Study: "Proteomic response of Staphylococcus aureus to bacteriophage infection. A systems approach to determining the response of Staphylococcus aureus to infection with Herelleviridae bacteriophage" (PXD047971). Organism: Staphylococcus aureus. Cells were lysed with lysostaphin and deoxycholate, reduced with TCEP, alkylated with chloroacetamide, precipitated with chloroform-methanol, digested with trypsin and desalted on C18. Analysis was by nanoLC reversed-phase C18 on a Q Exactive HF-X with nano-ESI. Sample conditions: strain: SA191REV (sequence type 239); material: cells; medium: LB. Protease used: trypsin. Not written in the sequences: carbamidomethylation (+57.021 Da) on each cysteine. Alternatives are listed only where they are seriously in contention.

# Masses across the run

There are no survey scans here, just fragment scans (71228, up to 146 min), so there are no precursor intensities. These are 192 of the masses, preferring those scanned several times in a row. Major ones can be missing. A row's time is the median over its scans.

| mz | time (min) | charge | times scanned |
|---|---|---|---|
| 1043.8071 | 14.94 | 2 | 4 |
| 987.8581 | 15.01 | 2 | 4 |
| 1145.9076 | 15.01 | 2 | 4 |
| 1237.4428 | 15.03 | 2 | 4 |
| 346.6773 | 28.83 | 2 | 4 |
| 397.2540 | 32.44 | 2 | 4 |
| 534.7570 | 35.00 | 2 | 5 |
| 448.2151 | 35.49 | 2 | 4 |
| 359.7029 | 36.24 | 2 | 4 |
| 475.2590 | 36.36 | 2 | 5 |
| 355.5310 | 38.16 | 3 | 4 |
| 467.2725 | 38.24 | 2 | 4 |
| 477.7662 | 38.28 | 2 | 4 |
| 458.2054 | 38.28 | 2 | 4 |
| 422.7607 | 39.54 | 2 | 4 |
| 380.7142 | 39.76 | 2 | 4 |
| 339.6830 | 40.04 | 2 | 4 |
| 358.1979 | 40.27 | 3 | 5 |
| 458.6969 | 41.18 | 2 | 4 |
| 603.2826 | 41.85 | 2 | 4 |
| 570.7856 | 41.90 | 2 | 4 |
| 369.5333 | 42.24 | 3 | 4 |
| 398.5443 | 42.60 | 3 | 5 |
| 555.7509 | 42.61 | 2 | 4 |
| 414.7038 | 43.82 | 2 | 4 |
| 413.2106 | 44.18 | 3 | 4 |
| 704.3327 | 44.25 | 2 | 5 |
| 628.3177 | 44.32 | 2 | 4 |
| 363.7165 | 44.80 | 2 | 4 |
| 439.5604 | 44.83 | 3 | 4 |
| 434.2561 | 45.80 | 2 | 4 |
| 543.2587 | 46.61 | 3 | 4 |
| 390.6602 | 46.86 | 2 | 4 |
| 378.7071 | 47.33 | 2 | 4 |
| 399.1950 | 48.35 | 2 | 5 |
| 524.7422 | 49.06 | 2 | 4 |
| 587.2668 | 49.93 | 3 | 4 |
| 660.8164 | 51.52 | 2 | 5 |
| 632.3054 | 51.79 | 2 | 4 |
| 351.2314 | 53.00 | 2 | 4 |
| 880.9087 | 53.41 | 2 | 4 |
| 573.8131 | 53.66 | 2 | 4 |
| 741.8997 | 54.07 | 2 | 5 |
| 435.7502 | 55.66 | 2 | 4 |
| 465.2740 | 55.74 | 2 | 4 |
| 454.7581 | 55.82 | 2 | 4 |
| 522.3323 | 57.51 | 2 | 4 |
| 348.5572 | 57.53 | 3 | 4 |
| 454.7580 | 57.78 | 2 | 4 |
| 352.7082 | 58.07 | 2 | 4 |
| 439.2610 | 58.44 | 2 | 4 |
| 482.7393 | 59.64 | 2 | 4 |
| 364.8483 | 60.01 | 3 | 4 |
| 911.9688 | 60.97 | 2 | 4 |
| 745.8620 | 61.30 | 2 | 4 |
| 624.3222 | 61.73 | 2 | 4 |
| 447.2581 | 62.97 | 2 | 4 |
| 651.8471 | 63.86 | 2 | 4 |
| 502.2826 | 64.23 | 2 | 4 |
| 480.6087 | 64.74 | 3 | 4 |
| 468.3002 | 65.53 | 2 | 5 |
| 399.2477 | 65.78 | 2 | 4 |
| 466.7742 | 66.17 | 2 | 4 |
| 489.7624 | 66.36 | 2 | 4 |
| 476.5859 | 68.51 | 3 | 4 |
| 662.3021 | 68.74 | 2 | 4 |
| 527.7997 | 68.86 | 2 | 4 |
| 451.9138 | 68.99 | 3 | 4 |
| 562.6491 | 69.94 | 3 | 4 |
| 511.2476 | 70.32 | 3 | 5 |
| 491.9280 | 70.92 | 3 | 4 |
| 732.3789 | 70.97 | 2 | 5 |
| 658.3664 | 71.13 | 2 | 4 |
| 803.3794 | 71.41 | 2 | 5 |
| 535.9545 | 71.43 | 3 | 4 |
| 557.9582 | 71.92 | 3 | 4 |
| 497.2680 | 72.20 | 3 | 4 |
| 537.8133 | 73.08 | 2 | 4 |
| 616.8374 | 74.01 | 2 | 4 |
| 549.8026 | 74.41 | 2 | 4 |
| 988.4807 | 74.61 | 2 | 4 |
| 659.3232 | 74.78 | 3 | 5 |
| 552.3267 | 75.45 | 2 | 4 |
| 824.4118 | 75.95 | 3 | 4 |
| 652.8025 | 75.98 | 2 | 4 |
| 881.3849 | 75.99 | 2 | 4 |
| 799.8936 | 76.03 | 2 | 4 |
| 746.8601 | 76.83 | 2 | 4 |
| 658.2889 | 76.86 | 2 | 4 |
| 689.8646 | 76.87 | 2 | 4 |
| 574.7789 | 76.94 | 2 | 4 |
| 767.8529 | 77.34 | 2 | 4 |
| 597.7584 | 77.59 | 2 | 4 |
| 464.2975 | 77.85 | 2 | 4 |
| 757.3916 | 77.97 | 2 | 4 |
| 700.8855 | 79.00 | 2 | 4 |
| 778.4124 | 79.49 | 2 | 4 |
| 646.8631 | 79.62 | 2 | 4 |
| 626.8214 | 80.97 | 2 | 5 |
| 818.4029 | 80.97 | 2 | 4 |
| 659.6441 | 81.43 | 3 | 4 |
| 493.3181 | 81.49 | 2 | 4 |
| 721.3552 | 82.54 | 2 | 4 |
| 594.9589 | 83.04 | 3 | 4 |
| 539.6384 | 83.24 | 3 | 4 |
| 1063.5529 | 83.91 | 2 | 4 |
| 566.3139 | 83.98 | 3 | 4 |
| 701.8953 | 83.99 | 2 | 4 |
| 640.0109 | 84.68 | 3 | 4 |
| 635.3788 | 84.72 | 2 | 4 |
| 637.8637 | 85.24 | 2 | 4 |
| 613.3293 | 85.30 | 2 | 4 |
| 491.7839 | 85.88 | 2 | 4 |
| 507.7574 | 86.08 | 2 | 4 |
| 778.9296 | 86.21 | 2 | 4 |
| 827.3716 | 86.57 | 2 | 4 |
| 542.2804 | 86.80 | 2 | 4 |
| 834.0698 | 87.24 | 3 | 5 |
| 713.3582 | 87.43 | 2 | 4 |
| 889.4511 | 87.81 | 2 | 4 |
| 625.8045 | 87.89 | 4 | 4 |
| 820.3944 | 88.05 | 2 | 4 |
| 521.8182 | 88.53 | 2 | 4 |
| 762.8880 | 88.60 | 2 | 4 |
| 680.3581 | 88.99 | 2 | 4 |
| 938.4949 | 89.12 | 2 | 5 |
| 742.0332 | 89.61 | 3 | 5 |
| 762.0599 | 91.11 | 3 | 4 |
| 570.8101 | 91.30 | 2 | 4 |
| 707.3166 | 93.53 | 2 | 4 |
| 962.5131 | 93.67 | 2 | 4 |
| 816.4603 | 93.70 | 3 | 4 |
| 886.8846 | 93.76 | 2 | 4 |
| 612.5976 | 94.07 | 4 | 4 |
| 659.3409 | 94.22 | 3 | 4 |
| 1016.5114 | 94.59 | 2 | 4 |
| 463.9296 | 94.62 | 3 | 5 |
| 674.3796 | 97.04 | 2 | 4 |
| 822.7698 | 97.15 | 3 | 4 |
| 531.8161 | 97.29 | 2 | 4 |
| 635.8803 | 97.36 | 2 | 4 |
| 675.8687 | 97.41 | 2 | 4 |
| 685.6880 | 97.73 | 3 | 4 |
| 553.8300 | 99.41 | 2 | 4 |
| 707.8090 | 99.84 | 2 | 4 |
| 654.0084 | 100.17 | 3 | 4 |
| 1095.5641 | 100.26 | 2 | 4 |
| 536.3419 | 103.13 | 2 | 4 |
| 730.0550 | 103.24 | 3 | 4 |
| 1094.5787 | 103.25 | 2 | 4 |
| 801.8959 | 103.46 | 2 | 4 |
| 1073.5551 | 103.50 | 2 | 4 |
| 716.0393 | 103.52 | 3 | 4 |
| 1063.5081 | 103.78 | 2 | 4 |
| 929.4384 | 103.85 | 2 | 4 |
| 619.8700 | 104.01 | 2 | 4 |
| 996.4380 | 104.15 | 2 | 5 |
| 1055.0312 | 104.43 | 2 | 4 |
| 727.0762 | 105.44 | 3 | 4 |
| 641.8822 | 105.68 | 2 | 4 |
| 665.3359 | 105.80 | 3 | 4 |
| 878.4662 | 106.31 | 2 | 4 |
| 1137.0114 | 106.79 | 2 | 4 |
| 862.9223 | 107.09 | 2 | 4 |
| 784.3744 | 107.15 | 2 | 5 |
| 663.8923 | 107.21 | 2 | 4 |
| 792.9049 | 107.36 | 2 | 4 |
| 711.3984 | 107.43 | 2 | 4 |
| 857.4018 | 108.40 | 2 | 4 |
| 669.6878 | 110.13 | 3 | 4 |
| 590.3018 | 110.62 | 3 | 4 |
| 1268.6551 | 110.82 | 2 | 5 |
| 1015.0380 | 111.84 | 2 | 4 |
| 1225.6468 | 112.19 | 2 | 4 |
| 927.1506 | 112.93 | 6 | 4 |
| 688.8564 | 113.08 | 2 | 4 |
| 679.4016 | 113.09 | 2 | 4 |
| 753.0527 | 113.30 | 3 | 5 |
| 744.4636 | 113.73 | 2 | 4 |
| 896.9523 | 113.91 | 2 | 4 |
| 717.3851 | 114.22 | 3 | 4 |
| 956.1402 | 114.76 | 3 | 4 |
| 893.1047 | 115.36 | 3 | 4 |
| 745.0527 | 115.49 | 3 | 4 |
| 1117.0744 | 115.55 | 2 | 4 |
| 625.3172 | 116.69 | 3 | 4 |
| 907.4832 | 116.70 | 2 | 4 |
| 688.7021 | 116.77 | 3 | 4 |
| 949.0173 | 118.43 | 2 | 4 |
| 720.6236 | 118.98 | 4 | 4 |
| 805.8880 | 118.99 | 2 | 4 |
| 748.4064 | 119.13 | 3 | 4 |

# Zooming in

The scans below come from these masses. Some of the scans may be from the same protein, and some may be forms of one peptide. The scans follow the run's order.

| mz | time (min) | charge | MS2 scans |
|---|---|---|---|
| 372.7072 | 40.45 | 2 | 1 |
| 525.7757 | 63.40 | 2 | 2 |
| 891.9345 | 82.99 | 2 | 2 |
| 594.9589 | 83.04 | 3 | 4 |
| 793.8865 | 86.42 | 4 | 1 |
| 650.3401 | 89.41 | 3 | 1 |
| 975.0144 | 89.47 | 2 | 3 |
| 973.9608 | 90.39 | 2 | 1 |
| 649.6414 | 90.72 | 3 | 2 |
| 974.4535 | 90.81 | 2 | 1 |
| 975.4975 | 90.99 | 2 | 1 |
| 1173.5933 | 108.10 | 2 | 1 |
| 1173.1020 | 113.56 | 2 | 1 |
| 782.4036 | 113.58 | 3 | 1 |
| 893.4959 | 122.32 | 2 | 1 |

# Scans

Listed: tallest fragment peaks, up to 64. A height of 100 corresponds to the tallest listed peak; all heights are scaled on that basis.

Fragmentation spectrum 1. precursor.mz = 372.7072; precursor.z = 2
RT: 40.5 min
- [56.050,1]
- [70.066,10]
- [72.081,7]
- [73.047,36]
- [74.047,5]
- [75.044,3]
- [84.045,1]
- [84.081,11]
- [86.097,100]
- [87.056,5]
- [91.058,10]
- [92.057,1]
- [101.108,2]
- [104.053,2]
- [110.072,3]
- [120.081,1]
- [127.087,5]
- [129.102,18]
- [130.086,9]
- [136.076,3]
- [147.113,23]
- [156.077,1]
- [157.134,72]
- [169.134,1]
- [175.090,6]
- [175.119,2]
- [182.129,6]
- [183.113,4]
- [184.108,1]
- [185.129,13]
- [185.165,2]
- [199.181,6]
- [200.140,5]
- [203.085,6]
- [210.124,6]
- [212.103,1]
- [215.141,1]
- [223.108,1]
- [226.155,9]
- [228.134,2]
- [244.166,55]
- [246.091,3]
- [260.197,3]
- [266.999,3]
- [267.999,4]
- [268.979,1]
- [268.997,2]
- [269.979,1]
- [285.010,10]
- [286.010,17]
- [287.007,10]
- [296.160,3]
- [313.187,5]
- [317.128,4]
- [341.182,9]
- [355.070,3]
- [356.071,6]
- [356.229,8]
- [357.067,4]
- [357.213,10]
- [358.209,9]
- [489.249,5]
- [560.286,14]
ID: ALAMNPK
Certainty: secure
Source protein: Amino acid ABC transporter, ATP-binding protein (tcyC, A0A6B5EX50)
Assignments:
* 70.066 = P immonium
* 84.081 = K-NH3 immonium
* 86.097 = L/I immonium
* 87.056 = N immonium
* 101.108 = K immonium
* 104.053 = M immonium
* 129.102 = y1-H2O
* 130.086 = y1-NH3
* 147.113 = y1
* 157.134 = a2
* 175.090 = int. AM-CO
* 184.108 = int. NP-CO
* 185.129 = b2
* 203.085 = int. AM
* 212.103 = int. NP
* 226.155 = y2-H2O
* 244.166 = y2
* 246.091 = int. MN
* 317.128 = int. AMN
* 341.182 = y3-NH3
* 358.209 = y3
* 489.249 = y4
* 560.286 = y5

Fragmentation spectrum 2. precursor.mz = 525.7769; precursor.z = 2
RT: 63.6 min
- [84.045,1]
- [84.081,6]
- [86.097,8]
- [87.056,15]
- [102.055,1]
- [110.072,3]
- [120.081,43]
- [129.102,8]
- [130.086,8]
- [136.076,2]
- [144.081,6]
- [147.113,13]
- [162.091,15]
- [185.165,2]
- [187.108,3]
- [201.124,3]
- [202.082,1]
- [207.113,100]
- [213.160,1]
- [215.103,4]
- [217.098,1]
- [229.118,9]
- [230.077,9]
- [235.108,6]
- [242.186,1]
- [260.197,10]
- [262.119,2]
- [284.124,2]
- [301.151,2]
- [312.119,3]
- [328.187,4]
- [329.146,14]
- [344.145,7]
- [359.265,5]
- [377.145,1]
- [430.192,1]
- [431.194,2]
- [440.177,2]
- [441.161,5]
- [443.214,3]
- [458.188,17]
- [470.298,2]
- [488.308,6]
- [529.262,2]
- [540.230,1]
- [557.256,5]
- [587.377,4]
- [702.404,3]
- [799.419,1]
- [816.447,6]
ID: SFNDVEVIK
Certainty: secure
Source protein: Amino acid ABC transporter, ATP-binding protein (tcyC, A0A6B5EX50)
Assignments:
* 84.045 = E-H2O immonium
* 84.081 = K-NH3 immonium
* 86.097 = L/I immonium
* 87.056 = N immonium
* 102.055 = E immonium
* 120.081 = F immonium
* 129.102 = y1-H2O
* 130.086 = y1-NH3
* 147.113 = y1
* 185.165 = int. VI-CO
* 187.108 = int. DV-CO
* 201.124 = int. VE-CO
* 202.082 = int. ND-CO
* 207.113 = a2
* 213.160 = int. VI
* 215.103 = int. DV
* 217.098 = b2-H2O
* 229.118 = int. VE
* 230.077 = int. ND
* 235.108 = b2
* 242.186 = y2-H2O
* 260.197 = y2
* 262.119 = int. FN
* 328.187 = int. VEV
* 329.146 = int. NDV
* 344.145 = int. DVE
* 359.265 = y3
* 377.145 = int. FND
* 443.214 = int. DVEV
* 458.188 = int. NDVE
* 470.298 = y4-H2O
* 488.308 = y4
* 587.377 = y5
* 702.404 = y6
* 799.419 = y7-NH3
* 816.447 = y7

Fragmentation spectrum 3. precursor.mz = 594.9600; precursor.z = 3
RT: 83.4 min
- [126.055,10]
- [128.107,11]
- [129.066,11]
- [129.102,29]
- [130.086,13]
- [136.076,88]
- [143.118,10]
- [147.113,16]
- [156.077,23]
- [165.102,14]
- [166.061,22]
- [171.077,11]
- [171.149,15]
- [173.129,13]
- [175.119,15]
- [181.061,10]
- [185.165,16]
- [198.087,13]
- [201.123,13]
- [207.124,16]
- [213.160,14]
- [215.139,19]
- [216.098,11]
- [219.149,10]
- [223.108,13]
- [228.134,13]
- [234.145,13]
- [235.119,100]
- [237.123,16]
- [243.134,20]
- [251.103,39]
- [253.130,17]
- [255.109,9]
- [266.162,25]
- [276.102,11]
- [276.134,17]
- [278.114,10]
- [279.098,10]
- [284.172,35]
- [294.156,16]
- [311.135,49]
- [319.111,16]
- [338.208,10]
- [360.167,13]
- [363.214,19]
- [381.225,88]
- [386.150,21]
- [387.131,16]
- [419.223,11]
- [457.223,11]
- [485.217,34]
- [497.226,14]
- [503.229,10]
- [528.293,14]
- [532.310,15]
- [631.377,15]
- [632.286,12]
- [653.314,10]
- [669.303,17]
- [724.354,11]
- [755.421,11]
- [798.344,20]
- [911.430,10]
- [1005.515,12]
ID: QSGMVFQSYNLFPHK
Certainty: secure
Source protein: Amino acid ABC transporter, ATP-binding protein (tcyC, A0A6B5EX50)
Assignments:
* 129.102 = y1-H2O
* 130.086 = y1-NH3
* 136.076 = Y immonium
* 147.113 = y1
* 198.087 = b2-H2O
* 216.098 = b2
* 255.109 = b3-H2O
* 266.162 = y2-H2O
* 276.102 = int. SGM
* 284.172 = y2
* 363.214 = y3-H2O
* 381.225 = y3
* 386.150 = b4-H2O
* 387.131 = b4-NH3
* 485.217 = b5-H2O
* 503.229 = b5
* 528.293 = y4
* 632.286 = b6-H2O
* 755.421 = y6
* 1005.515 = y8

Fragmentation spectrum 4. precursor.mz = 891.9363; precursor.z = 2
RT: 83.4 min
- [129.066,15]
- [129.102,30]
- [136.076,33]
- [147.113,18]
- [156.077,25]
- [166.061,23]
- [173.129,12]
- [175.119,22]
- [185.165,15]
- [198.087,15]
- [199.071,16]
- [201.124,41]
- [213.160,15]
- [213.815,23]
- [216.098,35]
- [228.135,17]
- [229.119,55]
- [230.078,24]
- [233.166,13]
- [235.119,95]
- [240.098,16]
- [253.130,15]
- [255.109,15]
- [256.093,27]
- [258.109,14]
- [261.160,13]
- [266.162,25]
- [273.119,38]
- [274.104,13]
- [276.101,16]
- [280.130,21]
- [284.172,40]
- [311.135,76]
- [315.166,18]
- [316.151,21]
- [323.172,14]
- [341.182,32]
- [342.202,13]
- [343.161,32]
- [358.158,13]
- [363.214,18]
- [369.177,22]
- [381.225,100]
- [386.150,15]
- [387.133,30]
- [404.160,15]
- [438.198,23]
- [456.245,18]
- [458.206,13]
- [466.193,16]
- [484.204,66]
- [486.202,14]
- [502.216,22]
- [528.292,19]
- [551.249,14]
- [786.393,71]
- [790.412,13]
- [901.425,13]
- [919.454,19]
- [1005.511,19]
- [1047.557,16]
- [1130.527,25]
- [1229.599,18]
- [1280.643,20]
The same neutral mass as scan 3, in a different charge state and at about the same time. Shared peaks include scan 3's b2, y1, y2, y3, y4 and y8.
ID: QSGMVFQSYNLFPHK
Certainty: secure
Source protein: Amino acid ABC transporter, ATP-binding protein (tcyC, A0A6B5EX50)
Assignments:
* 129.102 = y1-H2O
* 136.076 = Y immonium
* 147.113 = y1
* 198.087 = b2-H2O
* 199.071 = b2-NH3
* 216.098 = b2
* 255.109 = b3-H2O
* 256.093 = b3-NH3
* 266.162 = y2-H2O
* 273.119 = b3
* 276.101 = int. SGM
* 284.172 = y2
* 363.214 = y3-H2O
* 381.225 = y3
* 386.150 = b4-H2O
* 387.133 = b4-NH3
* 404.160 = b4
* 486.202 = b5-NH3
* 528.292 = y4
* 1005.511 = y8
* 1280.643 = y10

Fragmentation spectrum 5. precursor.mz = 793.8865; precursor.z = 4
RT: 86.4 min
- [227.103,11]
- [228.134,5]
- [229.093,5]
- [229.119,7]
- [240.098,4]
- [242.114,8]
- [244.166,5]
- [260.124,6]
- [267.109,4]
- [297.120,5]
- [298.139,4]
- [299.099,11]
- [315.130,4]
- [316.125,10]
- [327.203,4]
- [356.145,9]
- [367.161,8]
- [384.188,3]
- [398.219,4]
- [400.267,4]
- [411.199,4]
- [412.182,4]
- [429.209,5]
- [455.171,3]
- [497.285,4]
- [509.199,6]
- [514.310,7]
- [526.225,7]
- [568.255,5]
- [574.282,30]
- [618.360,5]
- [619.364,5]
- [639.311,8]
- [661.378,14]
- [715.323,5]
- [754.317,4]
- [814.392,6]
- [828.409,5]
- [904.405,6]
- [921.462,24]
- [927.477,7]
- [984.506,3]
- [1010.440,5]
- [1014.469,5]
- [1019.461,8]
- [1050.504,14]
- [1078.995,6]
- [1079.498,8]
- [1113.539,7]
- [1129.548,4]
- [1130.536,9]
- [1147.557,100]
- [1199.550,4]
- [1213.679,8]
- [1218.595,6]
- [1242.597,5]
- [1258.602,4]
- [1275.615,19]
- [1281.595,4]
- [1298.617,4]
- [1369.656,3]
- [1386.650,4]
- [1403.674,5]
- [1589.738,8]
ID: EVSNNIVFIHEGMIGEQGAPEEMFNRPK
Certainty: secure
Source protein: Amino acid ABC transporter, ATP-binding protein (tcyC, A0A6B5EX50)
Assignments:
* 227.103 = int. PE
* 228.134 = int. NI
* 229.093 = int. NN
* 229.119 = b2
* 244.166 = y2
* 267.109 = int. HE
* 297.120 = int. GEQ-H2O
* 298.139 = b3-H2O
* 315.130 = int. GEQ
* 316.125 = int. SNN
* 327.203 = int. NIV
* 356.145 = int. PEE
* 398.219 = int. FIH
* 400.267 = y3
* 412.182 = b4-H2O
* 429.209 = int. SNNI
* 455.171 = int. HEGM
* 497.285 = y4-NH3
* 514.310 = y4
* 526.225 = b5-H2O
* 574.282 = y9²⁺
* 639.311 = b6-H2O
* 661.378 = y5
* 921.462 = y7
* 1050.504 = y8
* 1078.995 = y19²⁺
* 1079.498 = y19²⁺ isotope
* 1129.548 = y9-H2O
* 1130.536 = y9-NH3
* 1147.557 = y9
* 1218.595 = y10
* 1258.602 = y22²⁺
* 1275.615 = y11
* 1386.650 = y12-NH3
* 1403.674 = y12
* 1589.738 = y14

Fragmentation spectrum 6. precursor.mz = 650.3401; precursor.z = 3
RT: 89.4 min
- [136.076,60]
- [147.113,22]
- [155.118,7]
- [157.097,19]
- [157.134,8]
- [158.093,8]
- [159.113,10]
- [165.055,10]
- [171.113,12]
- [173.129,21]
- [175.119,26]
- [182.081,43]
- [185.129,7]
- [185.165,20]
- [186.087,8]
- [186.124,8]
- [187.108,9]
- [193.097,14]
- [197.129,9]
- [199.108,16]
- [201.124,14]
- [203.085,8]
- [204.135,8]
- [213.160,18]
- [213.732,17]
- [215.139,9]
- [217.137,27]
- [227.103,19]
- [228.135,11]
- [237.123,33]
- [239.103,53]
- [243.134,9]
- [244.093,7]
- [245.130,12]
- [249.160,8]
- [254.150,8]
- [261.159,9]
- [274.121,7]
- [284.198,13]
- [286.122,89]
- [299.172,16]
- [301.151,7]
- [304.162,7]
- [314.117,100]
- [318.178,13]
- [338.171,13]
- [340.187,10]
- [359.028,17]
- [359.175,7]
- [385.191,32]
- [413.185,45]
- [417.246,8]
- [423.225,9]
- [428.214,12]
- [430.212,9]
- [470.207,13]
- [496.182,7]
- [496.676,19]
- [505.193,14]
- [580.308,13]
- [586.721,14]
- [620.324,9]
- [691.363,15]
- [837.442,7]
ID: MINALEIPTEGTVYVNGK
Certainty: secure
Source protein: Amino acid ABC transporter, ATP-binding protein (tcyC, A0A6B5EX50)
Assignments:
* 136.076 = Y immonium
* 147.113 = y1
* 186.124 = y2-H2O
* 187.108 = y2-NH3
* 204.135 = y2
* 217.137 = a2
* 245.130 = b2
* 299.172 = int. INA
* 301.151 = y3-NH3
* 318.178 = y3
* 340.187 = int. EIP
* 359.175 = b3
* 413.185 = b4-NH3
* 417.246 = y4
* 428.214 = int. NALE
* 430.212 = b4
* 580.308 = y5
* 837.442 = y8

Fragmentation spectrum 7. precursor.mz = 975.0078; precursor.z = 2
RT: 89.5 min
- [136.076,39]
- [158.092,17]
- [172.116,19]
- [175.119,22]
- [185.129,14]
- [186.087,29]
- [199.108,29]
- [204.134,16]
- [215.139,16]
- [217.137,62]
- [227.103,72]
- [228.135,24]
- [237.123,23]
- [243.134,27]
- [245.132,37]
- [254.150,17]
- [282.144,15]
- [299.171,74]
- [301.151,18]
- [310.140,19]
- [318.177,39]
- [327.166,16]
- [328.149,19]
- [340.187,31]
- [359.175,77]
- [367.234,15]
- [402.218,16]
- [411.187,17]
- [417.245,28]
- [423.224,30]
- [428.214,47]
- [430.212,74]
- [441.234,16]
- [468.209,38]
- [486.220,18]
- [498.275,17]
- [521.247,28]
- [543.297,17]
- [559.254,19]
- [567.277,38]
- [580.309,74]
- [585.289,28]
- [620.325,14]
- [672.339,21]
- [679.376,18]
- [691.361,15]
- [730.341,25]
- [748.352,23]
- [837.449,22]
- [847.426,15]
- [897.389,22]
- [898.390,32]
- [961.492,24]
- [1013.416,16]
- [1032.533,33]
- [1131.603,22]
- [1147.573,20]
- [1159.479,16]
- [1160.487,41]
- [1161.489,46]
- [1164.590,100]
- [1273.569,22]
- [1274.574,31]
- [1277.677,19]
The same neutral mass as scan 6, at another charge and at about the same time. Shared peaks include scan 6's b2, b3, b4, y2, y3, y4, y5 and y8.
ID: MINALEIPTEGTVYVNGK
Certainty: secure
Source protein: Amino acid ABC transporter, ATP-binding protein (tcyC, A0A6B5EX50)
Assignments:
* 136.076 = Y immonium
* 204.134 = y2
* 217.137 = a2
* 245.132 = b2
* 299.171 = int. INA
* 301.151 = y3-NH3
* 310.140 = int. PTE-H2O
* 318.177 = y3
* 328.149 = int. PTE
* 340.187 = int. EIP
* 359.175 = b3
* 402.218 = a4
* 417.245 = y4
* 428.214 = int. NALE
* 430.212 = b4
* 441.234 = int. EIPT
* 486.220 = int. PTEGT
* 543.297 = b5
* 580.309 = y5
* 585.289 = int. PTEGTV
* 672.339 = b6
* 679.376 = y6
* 837.449 = y8
* 1147.573 = y11-NH3
* 1164.590 = y11
* 1277.677 = y12
Probably co-isolated: TYPEITLVAGNVATAEATK, charge 2, m/z 975.01; its peaks: y6 620.325, y7 691.361, y10 961.492, y11 1032.533, y12 1131.603

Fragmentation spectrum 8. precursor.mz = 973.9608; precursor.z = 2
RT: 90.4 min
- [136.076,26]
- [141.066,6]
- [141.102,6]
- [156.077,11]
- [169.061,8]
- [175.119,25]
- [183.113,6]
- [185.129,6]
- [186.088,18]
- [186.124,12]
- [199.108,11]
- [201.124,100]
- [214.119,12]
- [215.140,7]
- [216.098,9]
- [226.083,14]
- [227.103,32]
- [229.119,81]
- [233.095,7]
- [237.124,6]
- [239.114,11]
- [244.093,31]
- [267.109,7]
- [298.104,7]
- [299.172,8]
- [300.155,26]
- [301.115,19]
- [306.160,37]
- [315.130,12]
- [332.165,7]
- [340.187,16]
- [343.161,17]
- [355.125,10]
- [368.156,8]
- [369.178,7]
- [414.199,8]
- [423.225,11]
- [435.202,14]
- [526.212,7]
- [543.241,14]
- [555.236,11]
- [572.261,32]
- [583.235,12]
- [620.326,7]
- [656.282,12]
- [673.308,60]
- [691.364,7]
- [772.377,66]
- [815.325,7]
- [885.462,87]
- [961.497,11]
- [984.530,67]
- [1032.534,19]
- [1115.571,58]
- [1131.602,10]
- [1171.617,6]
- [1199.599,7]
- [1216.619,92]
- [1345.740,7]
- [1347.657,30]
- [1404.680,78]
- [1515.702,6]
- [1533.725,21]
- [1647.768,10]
ID: DLANEGMTMVIVTHEMR
Certainty: secure
Source protein: Amino acid ABC transporter, ATP-binding protein (tcyC, A0A6B5EX50)
Assignments:
* 175.119 = y1
* 185.129 = int. LA
* 186.088 = int. AN
* 201.124 = a2
* 216.098 = int. NE-CO
* 226.083 = int. NE-H2O
* 229.119 = b2
* 233.095 = int. MT
* 239.114 = int. TH
* 244.093 = int. NE
* 267.109 = int. HE
* 299.172 = int. LAN
* 300.155 = b3
* 301.115 = int. NEG
* 306.160 = y2
* 315.130 = int. ANE
* 332.165 = int. TMV
* 368.156 = int. THE
* 414.199 = b4
* 435.202 = y3
* 526.212 = b5-NH3
* 543.241 = b5
* 555.236 = y4-NH3
* 572.261 = y4
* 583.235 = b6-NH3
* 656.282 = y5-NH3
* 673.308 = y5
* 772.377 = y6
* 815.325 = b8-NH3
* 885.462 = y7
* 984.530 = y8
* 1115.571 = y9
* 1199.599 = y10-NH3
* 1216.619 = y10
* 1347.657 = y11
* 1404.680 = y12
* 1515.702 = y13-H2O
* 1533.725 = y13
* 1647.768 = y14

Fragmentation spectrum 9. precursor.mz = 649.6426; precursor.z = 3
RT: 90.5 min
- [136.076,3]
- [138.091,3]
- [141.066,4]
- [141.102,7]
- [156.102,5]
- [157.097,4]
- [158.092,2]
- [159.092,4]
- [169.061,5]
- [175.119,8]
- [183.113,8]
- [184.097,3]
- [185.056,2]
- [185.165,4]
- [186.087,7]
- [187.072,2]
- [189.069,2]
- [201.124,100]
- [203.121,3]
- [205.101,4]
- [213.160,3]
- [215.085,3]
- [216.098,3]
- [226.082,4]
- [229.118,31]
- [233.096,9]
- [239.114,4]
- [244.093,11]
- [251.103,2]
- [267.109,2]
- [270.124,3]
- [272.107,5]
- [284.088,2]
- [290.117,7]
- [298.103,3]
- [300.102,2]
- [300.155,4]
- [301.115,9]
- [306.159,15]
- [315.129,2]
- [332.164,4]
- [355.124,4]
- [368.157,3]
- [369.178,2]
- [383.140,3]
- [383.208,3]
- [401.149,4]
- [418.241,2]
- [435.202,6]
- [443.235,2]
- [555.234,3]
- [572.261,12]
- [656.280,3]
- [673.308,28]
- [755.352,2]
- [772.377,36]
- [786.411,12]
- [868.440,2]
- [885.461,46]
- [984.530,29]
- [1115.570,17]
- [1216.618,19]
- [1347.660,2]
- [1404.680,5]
The same neutral mass as scan 8, in a different charge state and at about the same time. Recurring here: scan 8's y5, y6, y7, y8, y9, y10, y11 and y12.
ID: DLANEGMTMVIVTHEMR
Certainty: secure
Source protein: Amino acid ABC transporter, ATP-binding protein (tcyC, A0A6B5EX50)
Assignments:
* 158.092 = y1-NH3
* 169.061 = int. EG-H2O
* 175.119 = y1
* 185.165 = int. VI-CO
* 186.087 = int. AN
* 187.072 = int. EG
* 189.069 = int. GM
* 201.124 = a2
* 205.101 = int. MT-CO
* 213.160 = int. VI
* 215.085 = int. MT-H2O
* 216.098 = int. NE-CO
* 226.082 = int. NE-H2O
* 229.118 = b2
* 233.096 = int. MT
* 239.114 = int. TH
* 244.093 = int. NE
* 267.109 = int. HE
* 272.107 = int. GMT-H2O
* 290.117 = int. GMT
* 300.155 = b3
* 301.115 = int. NEG
* 306.159 = y2
* 315.129 = int. ANE
* 332.164 = int. TMV
* 368.157 = int. THE
* 435.202 = y3
* 443.235 = y7²⁺
* 555.234 = y4-NH3
* 572.261 = y4
* 656.280 = y5-NH3
* 673.308 = y5
* 755.352 = y6-NH3
* 772.377 = y6
* 868.440 = y7-NH3
* 885.461 = y7
* 984.530 = y8
* 1115.570 = y9
* 1216.618 = y10
* 1347.660 = y11
* 1404.680 = y12

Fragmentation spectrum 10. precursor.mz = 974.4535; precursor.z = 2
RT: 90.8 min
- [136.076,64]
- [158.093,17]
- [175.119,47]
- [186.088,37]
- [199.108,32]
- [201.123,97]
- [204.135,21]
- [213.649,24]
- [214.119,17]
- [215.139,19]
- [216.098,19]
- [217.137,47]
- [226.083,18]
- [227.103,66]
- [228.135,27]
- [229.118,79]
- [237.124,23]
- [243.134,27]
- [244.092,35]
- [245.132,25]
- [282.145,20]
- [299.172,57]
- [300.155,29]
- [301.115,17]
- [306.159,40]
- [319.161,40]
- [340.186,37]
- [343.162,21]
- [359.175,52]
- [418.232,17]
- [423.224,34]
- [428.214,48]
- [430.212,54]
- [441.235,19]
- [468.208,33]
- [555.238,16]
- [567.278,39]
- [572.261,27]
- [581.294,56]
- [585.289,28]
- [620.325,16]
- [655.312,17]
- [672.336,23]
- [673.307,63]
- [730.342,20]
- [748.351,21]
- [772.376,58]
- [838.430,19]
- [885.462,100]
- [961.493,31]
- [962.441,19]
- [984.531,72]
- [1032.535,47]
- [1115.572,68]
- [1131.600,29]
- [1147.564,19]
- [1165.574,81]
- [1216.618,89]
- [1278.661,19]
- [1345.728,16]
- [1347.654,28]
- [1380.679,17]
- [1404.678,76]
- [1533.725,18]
Compared with scan 8, this peptide measures about 0.99 Da heavier. Shared peaks include that scan's y6, y7, y8, y9, y10, y11, y12 and y13.
ID: DLAN(+0.98)EGMTMVIVTHEMR
Certainty: favoured
Next best: DLANEGMTMVIVTHEMR picked at isotope +1 (outside chance)
Either deamidation, or the instrument picked a heavier isotope.
Source protein: Amino acid ABC transporter, ATP-binding protein (tcyC, A0A6B5EX50)
Assignments for the first candidate:
* 158.093 = y1-NH3
* 175.119 = y1
* 201.123 = a2
* 229.118 = b2
* 282.145 = b3-H2O
* 300.155 = b3
* 306.159 = y2
* 555.238 = y4-NH3
* 572.261 = y4
* 673.307 = y5
* 748.351 = b14-H2O²⁺
* 772.376 = y6
* 885.462 = y7
* 984.531 = y8
* 1115.572 = y9
* 1216.618 = y10
* 1347.654 = y11
* 1404.678 = y12
* 1533.725 = y13

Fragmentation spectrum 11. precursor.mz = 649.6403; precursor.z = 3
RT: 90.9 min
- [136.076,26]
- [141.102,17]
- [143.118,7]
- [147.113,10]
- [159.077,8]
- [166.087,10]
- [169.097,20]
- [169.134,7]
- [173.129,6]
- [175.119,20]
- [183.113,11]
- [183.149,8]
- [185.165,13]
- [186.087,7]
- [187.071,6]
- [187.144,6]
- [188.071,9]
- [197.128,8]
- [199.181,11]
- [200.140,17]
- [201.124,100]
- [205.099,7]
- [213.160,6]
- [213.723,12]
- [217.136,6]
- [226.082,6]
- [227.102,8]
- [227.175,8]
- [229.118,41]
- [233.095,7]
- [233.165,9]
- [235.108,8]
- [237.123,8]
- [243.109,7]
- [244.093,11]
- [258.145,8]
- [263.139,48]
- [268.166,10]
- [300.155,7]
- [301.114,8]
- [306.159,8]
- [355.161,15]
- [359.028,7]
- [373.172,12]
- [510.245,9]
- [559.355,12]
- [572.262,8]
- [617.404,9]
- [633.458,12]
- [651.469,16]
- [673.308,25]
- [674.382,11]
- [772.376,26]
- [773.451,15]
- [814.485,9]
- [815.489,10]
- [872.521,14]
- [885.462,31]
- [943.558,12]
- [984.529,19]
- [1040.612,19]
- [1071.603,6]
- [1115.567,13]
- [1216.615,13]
The same precursor as scan 9 and at about the same time. Shared peaks include scan 9's y2, y4, y5, y6, y7, y8, y9 and y10.
ID: DLANEGMTMVIVTHEMR
Certainty: secure
Source protein: Amino acid ABC transporter, ATP-binding protein (tcyC, A0A6B5EX50)
Assignments:
* 175.119 = y1
* 201.124 = a2
* 229.118 = b2
* 300.155 = b3
* 301.114 = int. NEG
* 306.159 = y2
* 572.262 = y4
* 673.308 = y5
* 772.376 = y6
* 885.462 = y7
* 984.529 = y8
* 1115.567 = y9
* 1216.615 = y10

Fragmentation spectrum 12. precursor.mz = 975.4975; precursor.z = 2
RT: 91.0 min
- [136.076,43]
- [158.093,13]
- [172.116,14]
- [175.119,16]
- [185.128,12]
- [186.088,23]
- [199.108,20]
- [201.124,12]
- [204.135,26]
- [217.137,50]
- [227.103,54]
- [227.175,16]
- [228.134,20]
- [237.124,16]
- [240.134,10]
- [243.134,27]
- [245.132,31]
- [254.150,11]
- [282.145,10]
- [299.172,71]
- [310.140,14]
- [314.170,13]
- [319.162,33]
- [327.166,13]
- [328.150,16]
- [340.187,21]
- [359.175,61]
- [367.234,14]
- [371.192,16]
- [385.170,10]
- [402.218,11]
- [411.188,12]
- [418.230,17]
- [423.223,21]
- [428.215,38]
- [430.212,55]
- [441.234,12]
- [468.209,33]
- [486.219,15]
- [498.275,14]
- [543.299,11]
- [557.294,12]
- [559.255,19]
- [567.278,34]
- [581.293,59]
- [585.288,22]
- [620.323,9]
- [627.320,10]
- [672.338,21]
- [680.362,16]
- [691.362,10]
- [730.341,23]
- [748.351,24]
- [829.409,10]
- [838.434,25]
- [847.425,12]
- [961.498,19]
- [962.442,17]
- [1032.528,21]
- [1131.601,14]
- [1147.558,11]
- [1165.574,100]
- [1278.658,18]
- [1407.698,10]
ID: MINALEIPTEGTVYVDGK
Certainty: secure
Source protein: Amino acid ABC transporter, ATP-binding protein (tcyC, A0A6B5EX50) (or a close relative)
Assignments:
* 136.076 = Y immonium
* 158.093 = int. NA-CO
* 185.128 = int. AL
* 186.088 = int. NA
* 199.108 = int. PT
* 201.124 = int. TV
* 204.135 = y2
* 217.137 = a2
* 228.134 = int. IN
* 243.134 = int. LE
* 245.132 = b2
* 299.172 = int. INA
* 310.140 = int. PTE-H2O
* 314.170 = int. ALE
* 319.162 = y3
* 328.150 = int. PTE
* 340.187 = int. EIP
* 359.175 = b3
* 385.170 = int. PTEG
* 402.218 = a4
* 418.230 = y4
* 428.215 = int. NALE
* 430.212 = b4
* 441.234 = int. EIPT
* 486.219 = int. PTEGT
* 543.299 = b5
* 581.293 = y5
* 585.288 = int. PTEGTV
* 672.338 = b6
* 680.362 = y6
* 838.434 = y8
* 1147.558 = y11-H2O
* 1165.574 = y11
* 1278.658 = y12
* 1407.698 = y13
Probably co-isolated: TYPEITLVAGNVATAEATK, charge 2, m/z 975.02; its peaks: y6 620.323, y7 691.362, y10 961.498, y11 1032.528, y12 1131.601

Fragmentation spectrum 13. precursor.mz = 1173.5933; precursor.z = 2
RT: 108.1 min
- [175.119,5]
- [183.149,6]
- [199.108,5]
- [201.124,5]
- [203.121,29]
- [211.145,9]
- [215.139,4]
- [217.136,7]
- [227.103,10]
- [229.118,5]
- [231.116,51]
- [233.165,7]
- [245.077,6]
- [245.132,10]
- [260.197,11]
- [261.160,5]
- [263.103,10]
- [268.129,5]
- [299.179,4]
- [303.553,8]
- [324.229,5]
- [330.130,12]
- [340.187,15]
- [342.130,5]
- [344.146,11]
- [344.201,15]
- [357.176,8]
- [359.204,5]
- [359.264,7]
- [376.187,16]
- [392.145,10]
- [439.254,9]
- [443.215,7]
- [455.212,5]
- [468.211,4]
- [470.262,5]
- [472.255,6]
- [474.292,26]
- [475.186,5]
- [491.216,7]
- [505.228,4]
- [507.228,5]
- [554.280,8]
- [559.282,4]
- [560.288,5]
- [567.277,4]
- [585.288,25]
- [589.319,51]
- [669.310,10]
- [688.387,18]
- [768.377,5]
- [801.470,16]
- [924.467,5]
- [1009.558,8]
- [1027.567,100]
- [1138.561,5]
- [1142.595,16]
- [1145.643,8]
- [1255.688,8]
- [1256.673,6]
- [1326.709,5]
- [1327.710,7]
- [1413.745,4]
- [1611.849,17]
ID: VMLFDEPTSALDPELVN(+0.98)DVLK
Certainty: secure
Source protein: Amino acid ABC transporter, ATP-binding protein (tcyC, A0A6B5EX50)
Assignments:
* 199.108 = int. PT
* 201.124 = int. LD-CO
* 203.121 = a2
* 217.136 = int. ML-CO
* 227.103 = int. EP
* 229.118 = int. LD
* 231.116 = b2
* 233.165 = int. LF-CO
* 245.077 = int. DE
* 245.132 = int. ML
* 260.197 = y2
* 261.160 = int. LF
* 263.103 = int. FD
* 330.130 = int. VN(+0.98)D
* 340.187 = int. PEL
* 342.130 = int. DEP
* 344.201 = b3
* 357.176 = int. PTSA
* 359.264 = y3
* 376.187 = int. LFD
* 392.145 = int. FDE
* 439.254 = int. PELV
* 443.215 = int. LVN(+0.98)D
* 455.212 = int. LDPE
* 470.262 = int. PTSAL
* 474.292 = y4
* 505.228 = int. LFDE
* 507.228 = int. MLFD
* 554.280 = int. PELVN(+0.98)
* 585.288 = int. PTSALD
* 589.319 = y5
* 669.310 = int. PELVN(+0.98)D
* 688.387 = y6
* 801.470 = y7
* 1009.558 = y9-H2O
* 1027.567 = y9
* 1142.595 = y10
* 1255.688 = y11
* 1326.709 = y12
* 1327.710 = y12 isotope
* 1413.745 = y13
* 1611.849 = y15

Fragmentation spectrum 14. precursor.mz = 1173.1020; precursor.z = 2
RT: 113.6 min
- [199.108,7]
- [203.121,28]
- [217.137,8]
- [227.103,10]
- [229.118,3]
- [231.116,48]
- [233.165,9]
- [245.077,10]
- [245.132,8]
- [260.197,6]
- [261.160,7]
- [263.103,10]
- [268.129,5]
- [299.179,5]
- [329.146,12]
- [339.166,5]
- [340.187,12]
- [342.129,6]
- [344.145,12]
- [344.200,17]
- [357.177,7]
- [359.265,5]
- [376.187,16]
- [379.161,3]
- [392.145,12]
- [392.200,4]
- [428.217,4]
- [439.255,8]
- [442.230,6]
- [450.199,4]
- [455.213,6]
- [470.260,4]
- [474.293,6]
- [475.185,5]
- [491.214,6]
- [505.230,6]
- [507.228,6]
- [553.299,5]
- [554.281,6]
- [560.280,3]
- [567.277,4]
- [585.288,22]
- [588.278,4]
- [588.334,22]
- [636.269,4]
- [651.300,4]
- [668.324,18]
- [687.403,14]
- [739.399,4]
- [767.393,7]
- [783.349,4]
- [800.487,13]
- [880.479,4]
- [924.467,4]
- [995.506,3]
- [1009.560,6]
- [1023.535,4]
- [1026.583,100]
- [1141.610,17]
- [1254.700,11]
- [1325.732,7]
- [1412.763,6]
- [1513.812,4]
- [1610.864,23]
Compared with scan 13, this peptide measures about 0.98 Da lighter. Shared peaks include that scan's b2, b3, y2, y3 and y4. Moved by the same mass: scan 13's y5 to 588.334, y6 to 687.403, y7 to 800.487, y9 to 1026.583, y10 to 1141.610.
ID: VMLFDEPTSALDPELVNDVLK
Certainty: secure
Source protein: Amino acid ABC transporter, ATP-binding protein (tcyC, A0A6B5EX50)
Assignments:
* 199.108 = int. PT
* 203.121 = a2
* 217.137 = int. ML-CO
* 227.103 = int. EP
* 229.118 = int. LD
* 231.116 = b2
* 233.165 = int. LF-CO
* 245.077 = int. DE
* 245.132 = int. ML
* 260.197 = y2
* 261.160 = int. LF
* 263.103 = int. FD
* 329.146 = int. VND
* 340.187 = int. PEL
* 342.129 = int. DEP
* 344.200 = b3
* 357.177 = int. PTSA
* 359.265 = y3
* 376.187 = int. LFD
* 392.145 = int. FDE
* 392.200 = int. MLF
* 428.217 = int. VNDV
* 439.255 = int. PELV
* 442.230 = int. LVND
* 455.213 = int. LDPE
* 470.260 = int. PTSAL
* 474.293 = y4
* 505.230 = int. LFDE
* 507.228 = int. MLFD
* 553.299 = int. PELVN
* 585.288 = int. PTSALD
* 588.334 = y5
* 668.324 = int. PELVND
* 687.403 = y6
* 800.487 = y7
* 1009.560 = y9-NH3
* 1026.583 = y9
* 1141.610 = y10
* 1254.700 = y11
* 1325.732 = y12
* 1412.763 = y13
* 1513.812 = y14
* 1610.864 = y15

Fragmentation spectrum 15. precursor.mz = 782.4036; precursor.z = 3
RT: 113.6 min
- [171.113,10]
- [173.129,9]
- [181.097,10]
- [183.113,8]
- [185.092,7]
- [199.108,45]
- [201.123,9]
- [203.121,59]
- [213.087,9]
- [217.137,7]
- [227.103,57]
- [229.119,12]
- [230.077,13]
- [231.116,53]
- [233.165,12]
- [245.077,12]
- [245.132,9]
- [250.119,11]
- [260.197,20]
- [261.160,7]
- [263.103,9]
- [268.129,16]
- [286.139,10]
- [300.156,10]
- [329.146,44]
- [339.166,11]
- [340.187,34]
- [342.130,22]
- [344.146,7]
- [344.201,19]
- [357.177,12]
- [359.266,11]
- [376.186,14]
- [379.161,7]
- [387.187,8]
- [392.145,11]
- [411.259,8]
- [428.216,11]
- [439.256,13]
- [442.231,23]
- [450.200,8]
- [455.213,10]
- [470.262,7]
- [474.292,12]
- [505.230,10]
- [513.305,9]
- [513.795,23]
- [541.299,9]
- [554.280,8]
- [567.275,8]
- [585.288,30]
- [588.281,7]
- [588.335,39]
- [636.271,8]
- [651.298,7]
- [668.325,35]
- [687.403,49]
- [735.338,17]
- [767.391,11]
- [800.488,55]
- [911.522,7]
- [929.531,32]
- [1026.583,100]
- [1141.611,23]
Same neutral mass as scan 14, in a different charge state and at about the same time. Recurring here: scan 14's y2, y3, y4, y5, y6, y7, y9 and y10.
ID: VMLFDEPTSALDPELVNDVLK
Certainty: secure
Source protein: Amino acid ABC transporter, ATP-binding protein (tcyC, A0A6B5EX50)
Assignments:
* 171.113 = int. PT-CO
* 181.097 = int. PT-H2O
* 185.092 = int. DP-CO
* 199.108 = int. PT
* 201.123 = int. LD-CO
* 203.121 = a2
* 213.087 = int. DP
* 217.137 = int. ML-CO
* 227.103 = int. EP
* 229.119 = int. LD
* 230.077 = int. ND
* 231.116 = b2
* 233.165 = int. LF-CO
* 245.077 = int. DE
* 245.132 = int. ML
* 260.197 = y2
* 261.160 = int. LF
* 263.103 = int. FD
* 268.129 = int. PTS-H2O
* 286.139 = int. PTS
* 300.156 = int. ALD
* 329.146 = int. VND
* 340.187 = int. PEL
* 342.130 = int. DEP
* 344.201 = b3
* 357.177 = int. PTSA
* 359.266 = y3
* 376.186 = int. LFD
* 387.187 = int. SALD
* 392.145 = int. FDE
* 428.216 = int. VNDV
* 439.256 = int. PELV
* 442.231 = int. LVND
* 455.213 = int. LDPE
* 470.262 = int. PTSAL
* 474.292 = y4
* 505.230 = int. LFDE
* 513.795 = y9²⁺
* 585.288 = int. PTSALD
* 588.281 = b5-H2O
* 588.335 = y5
* 668.325 = int. PELVND
* 687.403 = y6
* 735.338 = b6
* 800.488 = y7
* 911.522 = y8-H2O
* 929.531 = y8
* 1026.583 = y9
* 1141.611 = y10

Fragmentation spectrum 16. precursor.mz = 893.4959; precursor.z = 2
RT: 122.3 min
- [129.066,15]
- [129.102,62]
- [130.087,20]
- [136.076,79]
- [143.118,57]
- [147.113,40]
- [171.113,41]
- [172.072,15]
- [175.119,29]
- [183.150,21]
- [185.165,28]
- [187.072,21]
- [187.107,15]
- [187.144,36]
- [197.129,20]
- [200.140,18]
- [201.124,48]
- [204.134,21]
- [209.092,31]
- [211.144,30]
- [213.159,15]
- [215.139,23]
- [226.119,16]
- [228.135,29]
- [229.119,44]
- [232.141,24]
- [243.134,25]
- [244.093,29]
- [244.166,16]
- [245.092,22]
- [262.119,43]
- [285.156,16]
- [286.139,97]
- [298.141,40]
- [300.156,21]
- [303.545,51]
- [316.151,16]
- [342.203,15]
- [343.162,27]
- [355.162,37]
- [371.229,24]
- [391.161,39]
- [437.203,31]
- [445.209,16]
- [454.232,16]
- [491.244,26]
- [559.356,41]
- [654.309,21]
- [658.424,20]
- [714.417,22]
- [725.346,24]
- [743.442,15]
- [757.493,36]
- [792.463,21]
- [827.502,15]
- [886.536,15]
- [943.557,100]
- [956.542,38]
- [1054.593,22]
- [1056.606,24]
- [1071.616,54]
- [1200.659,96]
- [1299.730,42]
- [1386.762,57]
ID: GIDLSVEQGEVVTLIGR picked at isotope +1
Certainty: secure
Source protein: Amino acid ABC transporter, ATP-binding protein (tcyC, A0A6B5EX50)
Assignments:
* 143.118 = a2
* 171.113 = b2
* 175.119 = y1
* 232.141 = y2
* 286.139 = b3
* 298.141 = int. DLS-H2O
* 316.151 = int. DLS
* 342.203 = int. IDL
* 559.356 = y5
* 658.424 = y6
* 757.493 = y7
* 886.536 = y8
* 943.557 = y9
* 1054.593 = y10-NH3
* 1071.616 = y10
* 1200.659 = y11
* 1299.730 = y12
* 1386.762 = y13

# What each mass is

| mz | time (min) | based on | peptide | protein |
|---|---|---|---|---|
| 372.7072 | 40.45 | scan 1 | ALAMNPK | tcyC |
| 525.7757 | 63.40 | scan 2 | SFNDVEVIK | tcyC |
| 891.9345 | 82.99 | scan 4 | QSGMVFQSYNLFPHK | tcyC |
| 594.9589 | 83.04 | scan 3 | QSGMVFQSYNLFPHK | tcyC |
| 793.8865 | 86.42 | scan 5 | EVSNNIVFIHEGMIGEQGAPEEMFNRPK | tcyC |
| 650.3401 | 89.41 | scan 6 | MINALEIPTEGTVYVNGK | tcyC |
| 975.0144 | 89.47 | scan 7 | MINALEIPTEGTVYVNGK | tcyC |
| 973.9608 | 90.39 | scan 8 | DLANEGMTMVIVTHEMR | tcyC |
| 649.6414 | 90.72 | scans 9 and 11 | DLANEGMTMVIVTHEMR | tcyC |
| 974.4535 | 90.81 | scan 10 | DLAN(+0.98)EGMTMVIVTHEMR (uncertain) | tcyC |
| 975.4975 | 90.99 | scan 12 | MINALEIPTEGTVYVDGK | tcyC (or a close relative) |
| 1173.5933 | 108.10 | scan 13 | VMLFDEPTSALDPELVN(+0.98)DVLK | tcyC |
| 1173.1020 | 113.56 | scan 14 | VMLFDEPTSALDPELVNDVLK | tcyC |
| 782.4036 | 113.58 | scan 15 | VMLFDEPTSALDPELVNDVLK | tcyC |
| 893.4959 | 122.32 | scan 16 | GIDLSVEQGEVVTLIGR picked at isotope +1 | tcyC |

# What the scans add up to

- Scans 1, 2, 3, 4, 5, 6, 7, 8, 9, 10, 11, 12, 13, 14, 15 and 16: 9 peptides of Amino acid ABC transporter, ATP-binding protein (tcyC, A0A6B5EX50). These scans cover residues 10-35, 46-63, 79-93, 151-178, 182-198 and 202-229 of its 243 residues. 1 of the peptides could also come from a close relative.